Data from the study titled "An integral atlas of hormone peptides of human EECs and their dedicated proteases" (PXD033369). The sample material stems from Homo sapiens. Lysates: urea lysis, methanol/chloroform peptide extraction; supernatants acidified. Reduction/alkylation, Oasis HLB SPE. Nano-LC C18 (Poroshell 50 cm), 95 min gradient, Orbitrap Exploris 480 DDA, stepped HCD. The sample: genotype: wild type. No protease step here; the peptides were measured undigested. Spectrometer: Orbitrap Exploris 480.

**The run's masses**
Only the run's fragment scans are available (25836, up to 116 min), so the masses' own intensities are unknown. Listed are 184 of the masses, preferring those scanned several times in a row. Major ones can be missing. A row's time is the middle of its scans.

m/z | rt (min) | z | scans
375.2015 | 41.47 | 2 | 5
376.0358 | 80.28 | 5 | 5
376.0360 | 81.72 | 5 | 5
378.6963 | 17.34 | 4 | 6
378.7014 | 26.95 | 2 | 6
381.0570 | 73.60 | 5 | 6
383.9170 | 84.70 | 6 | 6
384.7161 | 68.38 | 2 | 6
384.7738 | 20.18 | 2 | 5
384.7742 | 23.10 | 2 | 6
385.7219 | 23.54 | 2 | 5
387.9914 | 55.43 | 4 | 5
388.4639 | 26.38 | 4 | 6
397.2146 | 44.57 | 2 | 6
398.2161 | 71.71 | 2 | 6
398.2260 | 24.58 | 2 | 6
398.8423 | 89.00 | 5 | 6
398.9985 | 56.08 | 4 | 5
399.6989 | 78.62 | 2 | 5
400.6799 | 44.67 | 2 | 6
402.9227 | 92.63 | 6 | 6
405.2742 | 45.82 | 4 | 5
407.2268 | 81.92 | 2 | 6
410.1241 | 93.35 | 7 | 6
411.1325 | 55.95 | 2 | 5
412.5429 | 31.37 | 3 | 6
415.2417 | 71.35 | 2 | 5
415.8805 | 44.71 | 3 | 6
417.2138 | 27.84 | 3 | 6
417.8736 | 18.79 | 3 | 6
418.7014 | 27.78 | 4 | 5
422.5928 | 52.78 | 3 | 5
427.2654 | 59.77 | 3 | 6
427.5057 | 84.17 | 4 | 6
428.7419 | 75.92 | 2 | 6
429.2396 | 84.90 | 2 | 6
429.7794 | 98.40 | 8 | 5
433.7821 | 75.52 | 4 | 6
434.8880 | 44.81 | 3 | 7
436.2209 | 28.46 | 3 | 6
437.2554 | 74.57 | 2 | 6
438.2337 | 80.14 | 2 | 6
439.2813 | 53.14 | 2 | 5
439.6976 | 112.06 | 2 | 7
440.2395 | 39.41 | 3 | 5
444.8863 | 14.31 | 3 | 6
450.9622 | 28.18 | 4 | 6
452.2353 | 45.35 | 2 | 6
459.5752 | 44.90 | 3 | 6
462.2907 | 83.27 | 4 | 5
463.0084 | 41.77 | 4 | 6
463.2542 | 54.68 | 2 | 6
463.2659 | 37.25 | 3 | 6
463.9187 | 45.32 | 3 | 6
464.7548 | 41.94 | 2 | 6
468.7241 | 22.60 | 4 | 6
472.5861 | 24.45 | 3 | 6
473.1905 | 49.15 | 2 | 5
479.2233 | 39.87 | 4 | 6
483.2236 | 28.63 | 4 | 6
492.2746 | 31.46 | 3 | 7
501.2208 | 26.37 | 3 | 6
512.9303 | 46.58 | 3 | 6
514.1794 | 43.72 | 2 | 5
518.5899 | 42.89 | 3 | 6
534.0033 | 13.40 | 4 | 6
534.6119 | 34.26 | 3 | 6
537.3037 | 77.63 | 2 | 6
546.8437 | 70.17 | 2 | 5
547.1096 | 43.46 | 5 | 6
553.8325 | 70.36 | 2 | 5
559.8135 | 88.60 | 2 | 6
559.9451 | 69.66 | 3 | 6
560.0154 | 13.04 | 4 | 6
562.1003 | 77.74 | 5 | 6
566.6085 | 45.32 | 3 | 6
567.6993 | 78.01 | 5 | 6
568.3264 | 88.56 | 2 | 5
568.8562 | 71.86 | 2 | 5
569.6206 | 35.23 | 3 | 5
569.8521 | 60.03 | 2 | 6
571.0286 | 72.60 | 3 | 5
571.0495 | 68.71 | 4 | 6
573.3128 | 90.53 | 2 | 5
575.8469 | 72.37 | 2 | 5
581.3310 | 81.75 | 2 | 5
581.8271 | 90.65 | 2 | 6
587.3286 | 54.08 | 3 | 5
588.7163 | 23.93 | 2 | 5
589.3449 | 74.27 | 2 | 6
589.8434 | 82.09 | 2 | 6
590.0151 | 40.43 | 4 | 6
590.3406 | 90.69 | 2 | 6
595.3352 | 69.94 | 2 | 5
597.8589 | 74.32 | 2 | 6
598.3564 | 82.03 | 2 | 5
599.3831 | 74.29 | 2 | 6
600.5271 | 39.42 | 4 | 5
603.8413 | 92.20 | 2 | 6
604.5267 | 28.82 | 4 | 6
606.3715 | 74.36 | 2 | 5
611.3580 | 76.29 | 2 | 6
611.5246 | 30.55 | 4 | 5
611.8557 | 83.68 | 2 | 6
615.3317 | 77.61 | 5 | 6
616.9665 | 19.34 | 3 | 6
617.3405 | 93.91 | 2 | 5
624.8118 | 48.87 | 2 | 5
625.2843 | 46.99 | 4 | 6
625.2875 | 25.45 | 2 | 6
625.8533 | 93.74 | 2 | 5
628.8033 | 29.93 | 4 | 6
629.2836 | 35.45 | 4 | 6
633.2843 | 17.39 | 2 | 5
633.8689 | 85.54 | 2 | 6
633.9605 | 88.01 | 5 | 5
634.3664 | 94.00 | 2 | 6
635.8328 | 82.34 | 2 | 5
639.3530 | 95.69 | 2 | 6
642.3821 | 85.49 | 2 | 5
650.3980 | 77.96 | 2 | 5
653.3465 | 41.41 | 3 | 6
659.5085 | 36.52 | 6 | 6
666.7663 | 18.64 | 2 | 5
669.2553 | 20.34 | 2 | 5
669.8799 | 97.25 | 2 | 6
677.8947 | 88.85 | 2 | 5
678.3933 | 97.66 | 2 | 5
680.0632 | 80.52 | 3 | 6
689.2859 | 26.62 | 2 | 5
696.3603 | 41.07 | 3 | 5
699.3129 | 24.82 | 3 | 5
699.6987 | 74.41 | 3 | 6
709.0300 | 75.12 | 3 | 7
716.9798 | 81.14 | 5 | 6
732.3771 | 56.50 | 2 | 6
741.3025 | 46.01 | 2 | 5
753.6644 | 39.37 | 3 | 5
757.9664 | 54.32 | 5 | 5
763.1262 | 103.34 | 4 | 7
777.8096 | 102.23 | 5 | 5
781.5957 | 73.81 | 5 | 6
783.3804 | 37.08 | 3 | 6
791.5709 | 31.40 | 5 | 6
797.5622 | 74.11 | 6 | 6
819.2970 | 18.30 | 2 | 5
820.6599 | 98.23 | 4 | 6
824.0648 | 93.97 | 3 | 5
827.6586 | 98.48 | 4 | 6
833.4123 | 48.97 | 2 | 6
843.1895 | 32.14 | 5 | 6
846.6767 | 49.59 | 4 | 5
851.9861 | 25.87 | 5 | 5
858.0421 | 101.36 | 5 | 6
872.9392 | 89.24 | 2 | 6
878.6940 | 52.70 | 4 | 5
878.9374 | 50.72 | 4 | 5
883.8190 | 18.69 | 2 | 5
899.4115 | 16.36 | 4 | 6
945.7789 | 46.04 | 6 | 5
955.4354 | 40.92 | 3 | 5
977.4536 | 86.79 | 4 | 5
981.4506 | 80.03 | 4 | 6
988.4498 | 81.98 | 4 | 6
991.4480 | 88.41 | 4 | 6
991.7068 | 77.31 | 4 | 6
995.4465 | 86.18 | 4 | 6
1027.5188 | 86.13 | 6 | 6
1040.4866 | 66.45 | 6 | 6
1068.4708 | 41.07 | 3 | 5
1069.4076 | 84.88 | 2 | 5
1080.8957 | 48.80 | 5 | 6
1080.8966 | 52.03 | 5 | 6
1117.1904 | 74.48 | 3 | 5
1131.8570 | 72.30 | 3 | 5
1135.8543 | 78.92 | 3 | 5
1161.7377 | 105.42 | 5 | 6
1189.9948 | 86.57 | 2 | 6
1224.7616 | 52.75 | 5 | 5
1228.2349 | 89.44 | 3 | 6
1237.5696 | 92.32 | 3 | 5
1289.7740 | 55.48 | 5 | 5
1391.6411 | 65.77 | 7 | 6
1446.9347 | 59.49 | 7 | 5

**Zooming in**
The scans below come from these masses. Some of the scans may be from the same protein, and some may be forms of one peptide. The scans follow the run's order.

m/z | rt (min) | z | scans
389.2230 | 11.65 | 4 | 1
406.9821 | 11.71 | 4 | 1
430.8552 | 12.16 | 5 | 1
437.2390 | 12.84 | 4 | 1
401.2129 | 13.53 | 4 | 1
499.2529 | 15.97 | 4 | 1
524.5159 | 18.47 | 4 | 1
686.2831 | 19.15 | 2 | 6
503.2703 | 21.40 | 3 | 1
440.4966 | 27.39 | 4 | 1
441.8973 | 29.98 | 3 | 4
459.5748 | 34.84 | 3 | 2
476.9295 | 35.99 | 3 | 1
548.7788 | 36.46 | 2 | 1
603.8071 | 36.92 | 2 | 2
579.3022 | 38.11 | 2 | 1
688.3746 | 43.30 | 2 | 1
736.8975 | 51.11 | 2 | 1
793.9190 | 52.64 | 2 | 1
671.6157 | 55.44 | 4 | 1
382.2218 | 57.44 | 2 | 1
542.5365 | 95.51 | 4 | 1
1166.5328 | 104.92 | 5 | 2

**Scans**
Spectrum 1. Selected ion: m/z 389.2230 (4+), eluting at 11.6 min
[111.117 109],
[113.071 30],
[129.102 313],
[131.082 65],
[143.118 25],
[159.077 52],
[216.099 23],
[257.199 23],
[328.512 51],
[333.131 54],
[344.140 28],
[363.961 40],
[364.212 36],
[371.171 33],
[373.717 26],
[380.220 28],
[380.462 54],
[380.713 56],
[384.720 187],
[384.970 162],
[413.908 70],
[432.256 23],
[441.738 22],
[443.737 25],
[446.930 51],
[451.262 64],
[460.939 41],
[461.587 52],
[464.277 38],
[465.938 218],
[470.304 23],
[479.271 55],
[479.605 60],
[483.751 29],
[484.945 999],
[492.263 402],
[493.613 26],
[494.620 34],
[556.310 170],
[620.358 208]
Assignment: TGGVKKPHRYRPGT (0.99)
Protein: Histone H3.1 (H3C1, P68431) (or a close relative)
Fragment assignments: {"443.737": "y7++", "492.263": "y8++ +P", "328.512": "y8+++", "556.310": "y9++ +K", "620.358": "y10++ +K", "413.908": "y10+++", "446.930": "y11+++ +V", "465.938": "y12+++ +G", "484.945": "y13+++ +G", "363.961": "y13++++", "159.077": "b2 +TG", "216.099": "b3 +G", "483.751": "y8-NH3++", "131.082": "a2", "384.720": "precursor-H2O++++", "384.970": "precursor-NH3++++", "257.199": "KK internal", "364.212": "y13++++ M+1"}

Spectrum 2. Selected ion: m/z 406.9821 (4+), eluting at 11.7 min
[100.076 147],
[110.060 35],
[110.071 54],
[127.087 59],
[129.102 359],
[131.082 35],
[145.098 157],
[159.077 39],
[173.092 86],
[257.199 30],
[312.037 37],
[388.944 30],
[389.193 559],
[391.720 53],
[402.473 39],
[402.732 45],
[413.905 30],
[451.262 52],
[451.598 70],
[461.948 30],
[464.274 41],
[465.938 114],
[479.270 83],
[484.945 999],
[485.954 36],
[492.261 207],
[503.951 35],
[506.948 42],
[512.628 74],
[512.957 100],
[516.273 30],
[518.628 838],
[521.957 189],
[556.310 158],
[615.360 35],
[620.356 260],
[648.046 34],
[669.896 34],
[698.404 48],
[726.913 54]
Against scan 1, the neutral mass is about 71.04 Da heavier. The peaks in common include scan 1's y8++, y9++, y10++, y10+++, y12+++ and y13+++.
Assignment: ATGGVKKPHRYRPGT (0.99)
Protein: Histone H3.1 (H3C1, P68431) (or a close relative)
Fragment assignments: {"492.261": "y8++", "556.310": "y9++ +K", "620.356": "y10++ +K", "413.905": "y10+++", "669.896": "y11++ +V", "698.404": "y12++ +G", "465.938": "y12+++", "726.913": "y13++ +G", "484.945": "y13+++", "518.628": "y14+++ +T", "173.092": "b2 +AT", "451.262": "b12+++", "159.077": "y2-H2O", "145.098": "a2", "257.199": "KK internal", "110.071": "imm H", "451.598": "b12+++ M+1"}

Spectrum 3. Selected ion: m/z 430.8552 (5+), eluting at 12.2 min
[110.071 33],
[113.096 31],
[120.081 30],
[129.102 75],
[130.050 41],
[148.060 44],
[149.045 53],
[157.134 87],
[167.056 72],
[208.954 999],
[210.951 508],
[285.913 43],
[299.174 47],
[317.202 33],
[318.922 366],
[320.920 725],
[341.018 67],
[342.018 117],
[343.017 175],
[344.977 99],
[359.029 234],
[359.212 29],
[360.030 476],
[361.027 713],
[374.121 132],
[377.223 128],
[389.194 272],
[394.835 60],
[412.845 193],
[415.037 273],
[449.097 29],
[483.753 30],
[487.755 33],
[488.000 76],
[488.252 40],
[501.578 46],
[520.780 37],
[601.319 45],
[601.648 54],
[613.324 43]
Assignment: no confident match

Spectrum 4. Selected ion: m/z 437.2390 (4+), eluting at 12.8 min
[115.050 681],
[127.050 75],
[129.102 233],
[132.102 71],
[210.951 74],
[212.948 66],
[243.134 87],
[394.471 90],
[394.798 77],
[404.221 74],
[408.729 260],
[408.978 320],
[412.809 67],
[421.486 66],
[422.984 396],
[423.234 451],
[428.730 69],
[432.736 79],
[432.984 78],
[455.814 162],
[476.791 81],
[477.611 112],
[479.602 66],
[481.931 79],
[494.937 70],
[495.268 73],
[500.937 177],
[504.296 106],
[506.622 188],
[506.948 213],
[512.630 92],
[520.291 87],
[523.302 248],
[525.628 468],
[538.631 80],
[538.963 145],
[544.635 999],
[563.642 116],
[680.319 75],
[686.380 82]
Assignment: GGGGSAGRKPLKSGM(+15.99)KEL (0.90)
Protein: Insulin-like growth factor-binding protein 2 (IGFBP2, P18065)
Fragment assignments: {"132.102": "y1 +L", "477.611": "y13+++", "506.622": "y14+++ +S", "525.628": "y15+++ +G", "394.471": "y15++++", "544.635": "y16+++ +G", "408.729": "y16++++", "563.642": "y17+++ +G", "422.984": "y17++++", "115.050": "b2 +GG", "243.134": "y2-H2O", "432.736": "precursor-H2O++++", "432.984": "precursor-NH3++++", "408.978": "y16++++ M+1", "423.234": "y17++++ M+1"}

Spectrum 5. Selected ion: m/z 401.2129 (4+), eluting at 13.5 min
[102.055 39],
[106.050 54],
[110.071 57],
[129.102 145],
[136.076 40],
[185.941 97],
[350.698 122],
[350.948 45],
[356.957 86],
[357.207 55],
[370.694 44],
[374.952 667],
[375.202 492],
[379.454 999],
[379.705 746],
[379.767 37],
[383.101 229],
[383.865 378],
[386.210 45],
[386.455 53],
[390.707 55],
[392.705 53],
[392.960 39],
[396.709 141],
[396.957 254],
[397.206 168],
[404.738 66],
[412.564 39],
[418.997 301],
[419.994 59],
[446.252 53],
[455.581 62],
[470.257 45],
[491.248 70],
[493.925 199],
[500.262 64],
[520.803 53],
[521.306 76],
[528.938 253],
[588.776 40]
Assignment: KGQFRSASAFFWGL (0.30)
Protein: Unconventional myosin-XV (MYO15A, Q9UKN7), if the peptide is right
Fragment assignments: {"375.202": "y3 +WGL", "379.705": "b7-NH3++", "396.709": "precursor-H2O++++", "396.957": "precursor-NH3++++", "397.206": "precursor-NH3++++ M+1"}

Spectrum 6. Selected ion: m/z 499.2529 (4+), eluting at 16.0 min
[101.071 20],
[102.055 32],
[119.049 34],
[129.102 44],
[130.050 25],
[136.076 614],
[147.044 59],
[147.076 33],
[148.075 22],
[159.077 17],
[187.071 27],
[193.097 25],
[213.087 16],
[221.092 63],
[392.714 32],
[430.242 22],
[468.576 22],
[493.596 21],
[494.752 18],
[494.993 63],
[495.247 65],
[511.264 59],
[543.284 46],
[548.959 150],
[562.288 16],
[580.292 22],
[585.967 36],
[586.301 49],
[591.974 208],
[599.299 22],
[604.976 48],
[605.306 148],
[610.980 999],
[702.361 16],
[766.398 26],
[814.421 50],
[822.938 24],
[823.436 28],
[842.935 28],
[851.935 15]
Assignment: YGELQRMQEKERNKGQ (0.90)
Protein: Promotilin (MLN, P12872)
Fragment assignments: {"147.076": "y1 +Q", "430.242": "y7++", "702.361": "y11++", "468.576": "y11+++", "766.398": "y12++ +Q", "511.264": "y12+++", "822.938": "y13++ +L", "548.959": "y13+++", "591.974": "y14+++ +E", "610.980": "y15+++ +G", "221.092": "b2 +YG", "130.050": "y1-NH3", "187.071": "y2-NH3", "814.421": "y13-NH3++", "193.097": "a2", "494.752": "precursor-H2O++++", "494.993": "precursor-NH3++++", "101.071": "imm Q", "102.055": "imm E", "136.076": "imm Y", "495.247": "precursor-NH3++++ M+1", "823.436": "y13++ M+1"}

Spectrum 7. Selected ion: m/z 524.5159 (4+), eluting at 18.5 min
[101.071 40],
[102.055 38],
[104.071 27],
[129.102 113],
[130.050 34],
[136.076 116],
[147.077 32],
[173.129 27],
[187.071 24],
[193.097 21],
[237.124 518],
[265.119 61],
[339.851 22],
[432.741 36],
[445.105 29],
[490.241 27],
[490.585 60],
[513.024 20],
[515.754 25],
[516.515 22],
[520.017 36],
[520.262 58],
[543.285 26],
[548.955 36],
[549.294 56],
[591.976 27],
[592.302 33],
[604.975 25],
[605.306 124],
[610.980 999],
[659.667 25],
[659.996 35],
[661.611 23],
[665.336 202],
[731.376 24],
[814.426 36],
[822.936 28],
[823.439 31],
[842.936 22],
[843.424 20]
Compared with scan 6, this peptide measures about 101.05 Da heavier. The peaks in common include scan 6's y1, y13++, y13+++, y14+++ and y15+++.
Assignment: TYGELQRMQEKERNKGQ (0.90)
Protein: Promotilin (MLN, P12872)
Fragment assignments: {"147.077": "y1 +Q", "731.376": "y6", "822.936": "y13++", "548.955": "y13+++", "591.976": "y14+++ +E", "610.980": "y15+++ +G", "665.336": "y16+++ +Y", "265.119": "b2 +TY", "490.241": "b8++", "130.050": "y1-NH3", "187.071": "y2-NH3", "814.426": "y13-NH3++", "237.124": "a2", "520.017": "precursor-H2O++++", "520.262": "precursor-NH3++++", "101.071": "imm Q", "102.055": "imm E", "136.076": "imm Y", "549.294": "y13+++ M+1", "823.439": "y13++ M+1"}

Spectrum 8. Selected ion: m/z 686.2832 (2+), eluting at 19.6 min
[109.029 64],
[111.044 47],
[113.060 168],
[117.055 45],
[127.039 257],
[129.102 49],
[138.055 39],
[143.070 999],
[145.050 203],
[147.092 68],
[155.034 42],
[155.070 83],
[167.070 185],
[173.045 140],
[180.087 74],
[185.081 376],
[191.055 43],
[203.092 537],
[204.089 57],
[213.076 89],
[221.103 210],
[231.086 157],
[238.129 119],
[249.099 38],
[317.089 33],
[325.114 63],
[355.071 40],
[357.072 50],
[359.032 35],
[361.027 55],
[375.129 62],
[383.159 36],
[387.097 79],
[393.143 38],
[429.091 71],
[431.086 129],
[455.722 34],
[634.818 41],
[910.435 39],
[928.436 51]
Assignment: none found

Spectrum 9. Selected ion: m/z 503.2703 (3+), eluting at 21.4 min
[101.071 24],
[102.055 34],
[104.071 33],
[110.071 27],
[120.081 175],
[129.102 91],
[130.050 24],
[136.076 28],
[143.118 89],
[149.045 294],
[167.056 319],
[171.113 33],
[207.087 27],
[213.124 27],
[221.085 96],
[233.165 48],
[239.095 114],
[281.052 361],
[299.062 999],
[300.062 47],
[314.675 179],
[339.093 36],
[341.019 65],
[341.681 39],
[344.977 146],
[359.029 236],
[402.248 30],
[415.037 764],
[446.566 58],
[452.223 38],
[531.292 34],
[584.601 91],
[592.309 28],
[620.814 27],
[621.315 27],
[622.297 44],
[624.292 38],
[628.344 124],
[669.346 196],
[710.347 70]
Assignment: AVPGPKDGSAPEVRGA (0.90)
Protein: Neurosecretory protein VGF (VGF, O15240)
Fragment assignments: {"402.248": "y4", "531.292": "y5 +E", "628.344": "y6 +P", "314.675": "y6++", "592.309": "y12++", "620.814": "y13++ +G", "669.346": "y14++ +P", "446.566": "y14+++", "171.113": "b2 +AV", "341.681": "y7-NH3++", "143.118": "a2", "102.055": "imm E", "621.315": "y13++ M+1"}

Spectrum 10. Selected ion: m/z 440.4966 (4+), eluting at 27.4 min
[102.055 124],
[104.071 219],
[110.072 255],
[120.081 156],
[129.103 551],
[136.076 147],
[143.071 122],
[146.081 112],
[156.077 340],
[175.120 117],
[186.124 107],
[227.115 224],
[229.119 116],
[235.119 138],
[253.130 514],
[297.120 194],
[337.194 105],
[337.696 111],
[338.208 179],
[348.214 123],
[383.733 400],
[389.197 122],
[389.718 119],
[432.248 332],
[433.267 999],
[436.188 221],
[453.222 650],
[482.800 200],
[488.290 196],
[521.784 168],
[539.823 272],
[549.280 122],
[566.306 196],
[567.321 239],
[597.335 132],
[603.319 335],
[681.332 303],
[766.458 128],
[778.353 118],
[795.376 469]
Assignment: (-17.03)-QGQRLDNVVAKKSVPH (0.99)
Protein: Neuroendocrine protein 7B2 (SCG5, P05408)
Fragment assignments: {"156.077": "y1 +H", "253.130": "y2 +P", "567.321": "y5 +KSV", "348.214": "y6++ +K", "766.458": "y7 +A", "383.733": "y7++", "433.267": "y8++ +V", "482.800": "y9++ +V", "539.823": "y10++ +N", "597.335": "y11++ +D", "488.290": "y13+++ +RL", "297.120": "b3 +(-17.03)-QGQ", "453.222": "b4 +R", "227.115": "b4++", "566.306": "b5 +L", "681.332": "b6 +D", "795.376": "b7 +N", "235.119": "y2-H2O", "549.280": "b5-NH3", "778.353": "b7-NH3", "229.119": "LD internal", "110.072": "imm H"}

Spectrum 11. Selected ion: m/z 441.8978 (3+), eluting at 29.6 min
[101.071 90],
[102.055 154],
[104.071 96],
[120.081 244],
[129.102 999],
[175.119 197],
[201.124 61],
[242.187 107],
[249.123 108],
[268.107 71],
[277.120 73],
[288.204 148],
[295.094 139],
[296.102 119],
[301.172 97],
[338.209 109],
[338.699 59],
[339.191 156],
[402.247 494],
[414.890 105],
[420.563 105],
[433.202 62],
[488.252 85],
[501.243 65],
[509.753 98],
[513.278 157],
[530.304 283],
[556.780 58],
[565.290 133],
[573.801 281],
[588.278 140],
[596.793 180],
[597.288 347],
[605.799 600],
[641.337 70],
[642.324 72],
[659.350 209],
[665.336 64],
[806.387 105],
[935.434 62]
Assignment: IKFEM(+15.99)EQNLR (0.99)
Protein: Keratin, type I cytoskeletal 9 (KRT9, P35527) (or a close relative), a common contaminant
Fragment assignments: {"175.119": "y1 +R", "288.204": "y2 +L", "402.247": "y3 +N", "530.304": "y4 +Q", "659.350": "y5 +E", "806.387": "y6 +M(+15.99)", "935.434": "y7 +E", "605.799": "y9++ +KF", "242.187": "b2 +IK", "665.336": "b5 +FEM(+15.99)", "513.278": "y4-NH3", "641.337": "y5-H2O", "642.324": "y5-NH3", "573.801": "y9-CH4SO++", "596.793": "y9-H2O++", "597.288": "y9-NH3++", "420.563": "precursor-CH4SO+++", "249.123": "FE-CO internal", "277.120": "FE internal", "101.071": "imm Q", "102.055": "imm E", "120.081": "imm F"}

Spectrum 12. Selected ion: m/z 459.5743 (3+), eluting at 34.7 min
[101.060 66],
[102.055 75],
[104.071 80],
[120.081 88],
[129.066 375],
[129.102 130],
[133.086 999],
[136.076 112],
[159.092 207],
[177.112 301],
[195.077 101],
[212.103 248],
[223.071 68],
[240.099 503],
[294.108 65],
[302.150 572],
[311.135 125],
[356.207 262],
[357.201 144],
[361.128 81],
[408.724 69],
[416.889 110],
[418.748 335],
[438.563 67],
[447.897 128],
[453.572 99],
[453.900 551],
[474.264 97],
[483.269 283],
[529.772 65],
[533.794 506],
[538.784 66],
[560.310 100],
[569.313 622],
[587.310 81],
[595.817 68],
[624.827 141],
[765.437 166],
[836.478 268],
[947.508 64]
Assignment: (-17.03)-QQATEHRLKPW (0.99)
Protein: Small integral membrane protein 24 (SMIM24, O75264)
Fragment assignments: {"302.150": "y2 +PW", "418.748": "y6++", "483.269": "y7++ +E", "533.794": "y8++ +T", "569.313": "y9++ +A", "240.099": "b2 +(-17.03)-QQ", "311.135": "b3 +A", "474.264": "y7-H2O++", "560.310": "y9-H2O++", "624.827": "y10-NH3++", "223.071": "b2-NH3", "294.108": "b3-NH3", "529.772": "b9-NH3++", "212.103": "a2", "453.572": "precursor-H2O+++", "453.900": "precursor-NH3+++", "102.055": "imm E", "159.092": "imm W"}

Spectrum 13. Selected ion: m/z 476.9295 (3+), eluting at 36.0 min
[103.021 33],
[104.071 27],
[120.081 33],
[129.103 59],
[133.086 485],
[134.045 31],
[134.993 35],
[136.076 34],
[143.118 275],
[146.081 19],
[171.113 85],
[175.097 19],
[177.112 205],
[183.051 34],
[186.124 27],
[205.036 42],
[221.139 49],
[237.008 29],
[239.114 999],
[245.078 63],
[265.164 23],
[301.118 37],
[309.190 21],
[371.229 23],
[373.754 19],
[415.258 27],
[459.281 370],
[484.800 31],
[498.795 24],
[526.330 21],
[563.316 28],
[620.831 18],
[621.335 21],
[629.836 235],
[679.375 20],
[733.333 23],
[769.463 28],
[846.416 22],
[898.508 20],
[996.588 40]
Assignment: AVGGLGKLGKDAVED (0.90)
Protein: Dermcidin (DCD, P81605), a common contaminant
Fragment assignments: {"134.045": "y1 +D", "733.333": "y7", "846.416": "y8 +L", "629.836": "y13++", "679.375": "y14++ +V", "171.113": "b2 +AV", "996.588": "b11", "498.795": "b11++", "245.078": "y2-H2O", "620.831": "y13-H2O++", "621.335": "y13-NH3++", "143.118": "a2"}

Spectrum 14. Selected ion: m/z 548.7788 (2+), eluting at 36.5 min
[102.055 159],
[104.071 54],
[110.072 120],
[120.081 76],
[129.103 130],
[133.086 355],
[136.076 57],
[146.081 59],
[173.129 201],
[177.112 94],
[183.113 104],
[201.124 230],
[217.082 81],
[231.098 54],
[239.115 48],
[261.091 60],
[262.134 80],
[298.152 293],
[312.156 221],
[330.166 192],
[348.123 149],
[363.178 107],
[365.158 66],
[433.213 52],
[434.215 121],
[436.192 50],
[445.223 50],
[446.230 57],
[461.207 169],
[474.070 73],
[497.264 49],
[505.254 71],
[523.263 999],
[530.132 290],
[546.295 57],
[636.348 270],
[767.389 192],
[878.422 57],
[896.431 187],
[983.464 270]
Assignment: LSEMLPQHAA (0.98)
Protein: Promotilin (MLN, P12872)
Fragment assignments: {"298.152": "y3 +HAA", "523.263": "y5 +PQ", "262.134": "y5++", "636.348": "y6 +L", "767.389": "y7 +M", "896.431": "y8 +E", "983.464": "y9 +S", "201.124": "b2 +LS", "330.166": "b3 +E", "461.207": "b4 +M", "878.422": "y8-H2O", "183.113": "b2-H2O", "312.156": "b3-H2O", "173.129": "a2", "433.213": "a4", "217.082": "SE internal", "261.091": "EM internal", "348.123": "SEM internal", "363.178": "PQH internal", "434.215": "PQHA internal", "102.055": "imm E", "110.072": "imm H"}

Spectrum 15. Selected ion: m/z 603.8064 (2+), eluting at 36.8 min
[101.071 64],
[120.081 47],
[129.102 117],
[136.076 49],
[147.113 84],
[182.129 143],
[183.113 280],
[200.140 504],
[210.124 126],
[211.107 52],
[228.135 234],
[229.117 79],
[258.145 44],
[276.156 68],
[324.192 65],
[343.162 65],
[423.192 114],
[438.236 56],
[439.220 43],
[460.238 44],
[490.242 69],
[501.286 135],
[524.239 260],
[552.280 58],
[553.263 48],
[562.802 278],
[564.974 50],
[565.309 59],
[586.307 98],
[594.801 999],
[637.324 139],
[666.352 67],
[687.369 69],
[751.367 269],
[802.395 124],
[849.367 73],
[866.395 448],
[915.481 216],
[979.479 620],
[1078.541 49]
Assignment: QVLDNLTM(+15.99)EK (0.99)
Protein: Keratin, type I cytoskeletal 9 (KRT9, P35527) (or a close relative), a common contaminant
Fragment assignments: {"147.113": "y1 +K", "276.156": "y2 +E", "423.192": "y3 +M(+15.99)", "524.239": "y4 +T", "637.324": "y5 +L", "751.367": "y6 +N", "866.395": "y7 +D", "979.479": "y8 +L", "490.242": "y8++", "1078.541": "y9 +V", "228.135": "b2 +QV", "129.102": "y1-H2O", "258.145": "y2-H2O", "460.238": "y4-CH4SO", "687.369": "y6-CH4SO", "802.395": "y7-CH4SO", "849.367": "y7-NH3", "915.481": "y8-CH4SO", "210.124": "b2-H2O", "211.107": "b2-NH3", "324.192": "b3-NH3", "438.236": "b4-H2O", "439.220": "b4-NH3", "552.280": "b5-H2O", "553.263": "b5-NH3", "666.352": "b6-NH3", "101.071": "a1", "200.140": "a2", "594.801": "precursor-H2O++", "229.117": "LD internal", "343.162": "LDN internal"}

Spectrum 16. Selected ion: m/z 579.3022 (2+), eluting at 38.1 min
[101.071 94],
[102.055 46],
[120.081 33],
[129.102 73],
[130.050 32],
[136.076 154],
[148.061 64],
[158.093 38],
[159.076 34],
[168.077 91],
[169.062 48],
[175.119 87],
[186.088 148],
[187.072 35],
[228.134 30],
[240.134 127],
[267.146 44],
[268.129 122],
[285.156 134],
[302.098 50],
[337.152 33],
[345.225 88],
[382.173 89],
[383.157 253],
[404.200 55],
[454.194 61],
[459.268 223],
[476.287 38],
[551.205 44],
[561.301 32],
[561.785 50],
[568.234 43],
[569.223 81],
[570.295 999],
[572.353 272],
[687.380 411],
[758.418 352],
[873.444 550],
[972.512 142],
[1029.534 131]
Assignment: QGVDADINGLR (0.99)
Protein: Keratin, type I cytoskeletal 9 (KRT9, P35527) (or a close relative), a common contaminant
Fragment assignments: {"175.119": "y1 +R", "345.225": "y3 +GL", "459.268": "y4 +N", "572.353": "y5 +I", "687.380": "y6 +D", "758.418": "y7 +A", "873.444": "y8 +D", "972.512": "y9 +V", "1029.534": "y10 +G", "186.088": "b2 +QG", "285.156": "b3 +V", "168.077": "b2-H2O", "169.062": "b2-NH3", "267.146": "b3-H2O", "268.129": "b3-NH3", "382.173": "b4-H2O", "383.157": "b4-NH3", "454.194": "b5-NH3", "568.234": "b6-H2O", "569.223": "b6-NH3", "101.071": "a1", "158.093": "a2", "570.295": "precursor-H2O++", "159.076": "DA-CO internal", "187.072": "DA internal", "228.134": "IN internal", "302.098": "DAD internal"}

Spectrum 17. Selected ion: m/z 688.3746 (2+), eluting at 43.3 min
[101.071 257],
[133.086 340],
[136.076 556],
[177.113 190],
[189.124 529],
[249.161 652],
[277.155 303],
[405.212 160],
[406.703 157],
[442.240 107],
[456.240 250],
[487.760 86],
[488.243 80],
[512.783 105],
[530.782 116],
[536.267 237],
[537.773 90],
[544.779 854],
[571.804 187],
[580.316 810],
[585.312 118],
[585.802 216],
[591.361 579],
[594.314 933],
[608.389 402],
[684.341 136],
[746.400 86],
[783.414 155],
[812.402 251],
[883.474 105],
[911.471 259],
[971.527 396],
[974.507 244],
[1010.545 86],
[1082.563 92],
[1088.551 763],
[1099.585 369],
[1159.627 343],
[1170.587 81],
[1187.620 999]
Assignment: YLQGQRLDNVVA (0.99)
Protein: Neuroendocrine protein 7B2 (SCG5, P05408)
Fragment assignments: {"189.124": "y2 +VA", "971.527": "y9", "1099.585": "y10 +Q", "277.155": "b2 +YL", "405.212": "b3 +Q", "746.400": "b6 +GQR", "974.507": "b8 +LD", "487.760": "b8++", "1088.551": "b9 +N", "544.779": "b9++", "1187.620": "b10 +V", "594.314": "b10++", "1082.563": "y10-NH3", "536.267": "b9-NH3++", "1170.587": "b10-NH3", "585.312": "b10-H2O++", "585.802": "b10-NH3++", "249.161": "a2", "1159.627": "a10", "101.071": "imm Q", "136.076": "imm Y"}

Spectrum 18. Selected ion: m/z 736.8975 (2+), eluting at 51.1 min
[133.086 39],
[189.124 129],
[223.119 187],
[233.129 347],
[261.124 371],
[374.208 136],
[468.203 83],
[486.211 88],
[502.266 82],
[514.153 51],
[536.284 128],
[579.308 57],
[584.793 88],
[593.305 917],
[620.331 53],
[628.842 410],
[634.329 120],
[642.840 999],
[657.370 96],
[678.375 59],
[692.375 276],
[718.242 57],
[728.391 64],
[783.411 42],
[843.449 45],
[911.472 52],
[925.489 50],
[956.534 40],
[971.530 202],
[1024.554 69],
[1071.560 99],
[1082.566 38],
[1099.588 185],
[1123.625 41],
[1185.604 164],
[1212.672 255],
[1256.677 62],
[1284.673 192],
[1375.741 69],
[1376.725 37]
Compared with scan 17, the neutral mass is about 97.05 Da heavier. The peaks in common include that scan's y2, y9 and y10. Shifted by that mass, divided by the ion's charge: that scan's b2 to 374.208 (b3 here), b3 to 502.266 (b4 here), b6 to 843.449 (b7 here), b8 to 1071.560 (b9 here), b8++ to 536.284 (b9++ here).
Assignment: PYLQGQRLDNVVA (0.99)
Protein: Neuroendocrine protein 7B2 (SCG5, P05408)
Fragment assignments: {"189.124": "y2 +VA", "971.530": "y9", "1099.588": "y10 +Q", "1212.672": "y11 +L", "1375.741": "y12 +Y", "261.124": "b2 +PY", "374.208": "b3 +L", "502.266": "b4 +Q", "843.449": "b7 +GQR", "956.534": "b8 +L", "1071.560": "b9 +D", "536.284": "b9++", "1185.604": "b10 +N", "593.305": "b10++", "1284.673": "b11 +V", "642.840": "b11++", "692.375": "b12++ +V", "1082.566": "y10-NH3", "584.793": "b10-NH3++", "634.329": "b11-NH3++", "233.129": "a2", "1256.677": "a11", "728.391": "precursor-NH3++"}

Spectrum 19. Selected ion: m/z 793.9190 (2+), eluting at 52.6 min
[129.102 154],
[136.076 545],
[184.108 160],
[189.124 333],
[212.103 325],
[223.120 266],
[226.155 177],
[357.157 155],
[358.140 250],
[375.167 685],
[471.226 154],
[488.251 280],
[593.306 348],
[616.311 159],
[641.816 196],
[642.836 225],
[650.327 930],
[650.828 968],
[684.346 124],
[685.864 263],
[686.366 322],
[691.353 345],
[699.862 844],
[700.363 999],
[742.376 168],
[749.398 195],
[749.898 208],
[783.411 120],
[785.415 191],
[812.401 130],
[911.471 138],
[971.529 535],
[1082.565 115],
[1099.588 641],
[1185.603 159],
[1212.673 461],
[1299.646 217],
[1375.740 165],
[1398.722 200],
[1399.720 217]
Relative to scan 18, the neutral mass is about 114.04 Da heavier. Shared peaks include that scan's y2, y9, y10, y11 and y12. Moved by the same mass, divided by the ion's charge: scan 18's b2 to 375.167 (b3 here), b3 to 488.251 (b4 here), b4 to 616.311 (b5 here), b9 to 1185.603 (b10 here), b9++ to 593.306 (b10++ here).
Assignment: NPYLQGQRLDNVVA (0.99)
Protein: Neuroendocrine protein 7B2 (SCG5, P05408)
Fragment assignments: {"189.124": "y2 +VA", "971.529": "y9", "1099.588": "y10 +Q", "1212.673": "y11 +L", "1375.740": "y12 +Y", "212.103": "b2 +NP", "375.167": "b3 +Y", "488.251": "b4 +L", "616.311": "b5 +Q", "1185.603": "b10", "593.306": "b10++", "1299.646": "b11 +N", "650.327": "b11++", "1398.722": "b12 +V", "699.862": "b12++", "749.398": "b13++ +V", "1082.565": "y10-NH3", "357.157": "b3-H2O", "358.140": "b3-NH3", "471.226": "b4-NH3", "641.816": "b11-NH3++", "691.353": "b12-NH3++", "184.108": "a2", "136.076": "imm Y", "650.828": "b11++ M+1", "700.363": "b12++ M+1", "749.898": "b13++ M+1", "1399.720": "b12 M+1"}

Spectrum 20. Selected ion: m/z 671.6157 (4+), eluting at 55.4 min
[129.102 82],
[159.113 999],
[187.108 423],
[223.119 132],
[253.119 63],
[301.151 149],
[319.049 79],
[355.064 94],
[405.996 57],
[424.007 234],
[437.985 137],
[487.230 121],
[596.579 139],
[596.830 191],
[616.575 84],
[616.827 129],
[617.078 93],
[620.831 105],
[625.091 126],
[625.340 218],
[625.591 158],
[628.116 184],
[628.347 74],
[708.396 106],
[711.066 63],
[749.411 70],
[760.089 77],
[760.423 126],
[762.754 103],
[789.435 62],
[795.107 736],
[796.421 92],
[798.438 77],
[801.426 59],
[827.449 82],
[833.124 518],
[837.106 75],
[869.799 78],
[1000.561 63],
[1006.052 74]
Assignment: SVNPYLQGQRLDNVVAKKSVPHFS (0.90)
Protein: Neuroendocrine protein 7B2 (SCG5, P05408)
Fragment assignments: {"253.119": "y2 +FS", "487.230": "y4 +PH", "801.426": "y7 +KSV", "1000.561": "y9 +AK", "708.396": "y19+++", "762.754": "y20+++ +Y", "795.107": "y21+++ +P", "596.579": "y21++++", "833.124": "y22+++ +N", "625.091": "y22++++", "187.108": "b2 +SV", "301.151": "b3 +N", "628.347": "b17+++", "1006.052": "b18++ +K", "159.113": "a2", "596.830": "y21++++ M+1", "625.340": "y22++++ M+1", "625.591": "y22++++ M+2"}

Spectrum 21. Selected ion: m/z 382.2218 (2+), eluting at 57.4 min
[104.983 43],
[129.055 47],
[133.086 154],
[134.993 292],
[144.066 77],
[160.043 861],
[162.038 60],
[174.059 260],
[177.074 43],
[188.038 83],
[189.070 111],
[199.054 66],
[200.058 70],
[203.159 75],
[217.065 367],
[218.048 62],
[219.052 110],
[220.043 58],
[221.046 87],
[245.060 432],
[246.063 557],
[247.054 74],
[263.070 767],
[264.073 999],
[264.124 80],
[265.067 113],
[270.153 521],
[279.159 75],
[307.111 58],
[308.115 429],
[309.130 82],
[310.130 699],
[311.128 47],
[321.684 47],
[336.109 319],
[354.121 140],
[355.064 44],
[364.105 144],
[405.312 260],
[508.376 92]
Assignment: no confident match

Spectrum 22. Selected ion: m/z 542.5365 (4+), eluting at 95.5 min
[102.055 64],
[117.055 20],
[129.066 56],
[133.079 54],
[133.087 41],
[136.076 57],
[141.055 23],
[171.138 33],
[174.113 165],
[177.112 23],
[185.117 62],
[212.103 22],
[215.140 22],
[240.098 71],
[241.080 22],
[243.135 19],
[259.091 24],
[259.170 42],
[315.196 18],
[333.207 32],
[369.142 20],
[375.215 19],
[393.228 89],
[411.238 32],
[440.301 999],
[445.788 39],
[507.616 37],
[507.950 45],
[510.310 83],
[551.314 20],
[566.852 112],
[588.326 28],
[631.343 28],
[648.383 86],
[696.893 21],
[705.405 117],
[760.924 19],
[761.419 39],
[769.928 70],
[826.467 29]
Assignment: EQEELENYIEHVLLRRP (0.90)
Protein: Neurosecretory protein VGF (VGF, O15240)
Fragment assignments: {"445.788": "y7++", "510.310": "y8++ +E", "566.852": "y9++ +I", "648.383": "y10++ +Y", "705.405": "y11++ +N", "769.928": "y12++ +E", "826.467": "y13++ +L", "551.314": "y13+++", "696.893": "y11-NH3++", "760.924": "y12-H2O++", "761.419": "y12-NH3++", "240.098": "b2-H2O", "241.080": "b2-NH3", "369.142": "b3-H2O", "102.055": "a1", "136.076": "imm Y"}

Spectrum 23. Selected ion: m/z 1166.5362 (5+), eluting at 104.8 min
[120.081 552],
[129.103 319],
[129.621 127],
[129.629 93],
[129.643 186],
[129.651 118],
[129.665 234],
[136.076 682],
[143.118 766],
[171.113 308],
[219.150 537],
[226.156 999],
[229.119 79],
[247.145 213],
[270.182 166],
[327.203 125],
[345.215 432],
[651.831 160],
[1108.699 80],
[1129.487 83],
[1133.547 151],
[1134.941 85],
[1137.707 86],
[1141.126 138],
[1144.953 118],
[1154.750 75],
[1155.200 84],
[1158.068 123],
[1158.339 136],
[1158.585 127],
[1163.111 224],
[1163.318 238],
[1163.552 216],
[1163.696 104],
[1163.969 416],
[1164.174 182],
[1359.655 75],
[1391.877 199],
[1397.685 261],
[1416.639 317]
Assignment: no peptide assigned

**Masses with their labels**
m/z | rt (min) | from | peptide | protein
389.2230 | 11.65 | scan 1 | TGGVKKPHRYRPGT | H3C1 (or a close relative)
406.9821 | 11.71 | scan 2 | ATGGVKKPHRYRPGT | H3C1 (or a close relative)
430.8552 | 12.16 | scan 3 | not assigned | -
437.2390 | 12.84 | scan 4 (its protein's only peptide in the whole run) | GGGGSAGRKPLKSGM(+15.99)KEL | IGFBP2 (rests on one peptide)
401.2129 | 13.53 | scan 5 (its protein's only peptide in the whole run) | KGQFRSASAFFWGL (only a guess) | MYO15A, if the peptide is right (rests on one peptide)
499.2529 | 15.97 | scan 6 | YGELQRMQEKERNKGQ | MLN
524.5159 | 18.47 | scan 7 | TYGELQRMQEKERNKGQ | MLN
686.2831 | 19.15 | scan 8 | not assigned | -
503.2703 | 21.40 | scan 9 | AVPGPKDGSAPEVRGA | VGF
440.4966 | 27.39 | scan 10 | (-17.03)-QGQRLDNVVAKKSVPH | SCG5
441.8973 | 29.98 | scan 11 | IKFEM(+15.99)EQNLR | KRT9 (or a close relative), a contaminant
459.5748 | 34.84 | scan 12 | (-17.03)-QQATEHRLKPW | SMIM24
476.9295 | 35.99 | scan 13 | AVGGLGKLGKDAVED | DCD, a contaminant
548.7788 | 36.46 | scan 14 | LSEMLPQHAA | MLN
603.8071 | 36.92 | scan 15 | QVLDNLTM(+15.99)EK | KRT9 (or a close relative), a contaminant
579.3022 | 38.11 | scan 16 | QGVDADINGLR | KRT9 (or a close relative), a contaminant
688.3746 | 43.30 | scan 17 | YLQGQRLDNVVA | SCG5
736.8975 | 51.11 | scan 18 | PYLQGQRLDNVVA | SCG5
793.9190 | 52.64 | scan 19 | NPYLQGQRLDNVVA | SCG5
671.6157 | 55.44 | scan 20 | SVNPYLQGQRLDNVVAKKSVPHFS | SCG5
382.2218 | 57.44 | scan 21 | not assigned | -
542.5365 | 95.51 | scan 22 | EQEELENYIEHVLLRRP | VGF
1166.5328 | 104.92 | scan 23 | not assigned | -

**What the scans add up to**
- Scans 1 and 2: 2 peptides of Histone H3.1 (H3C1, P68431). These scans cover residues 32-46 of its 136 residues. Each could also come from a close relative.
- Scans 6, 7 and 14: 3 peptides of Promotilin (MLN, P12872). These scans cover residues 31-47 and 105-114 of its 115 residues.
- Scans 9 and 22: 2 peptides of Neurosecretory protein VGF (VGF, O15240). These scans cover residues 47-62 and 599-615 of its 615 residues.
- Scans 10, 17, 18, 19 and 20: 5 peptides of Neuroendocrine protein 7B2 (SCG5, P05408). These scans cover residues 182-205 of its 212 residues.
- Scans 11, 15 and 16: 3 peptides of Keratin, type I cytoskeletal 9 (KRT9, P35527), a common contaminant. These scans cover residues 241-271 of its 623 residues.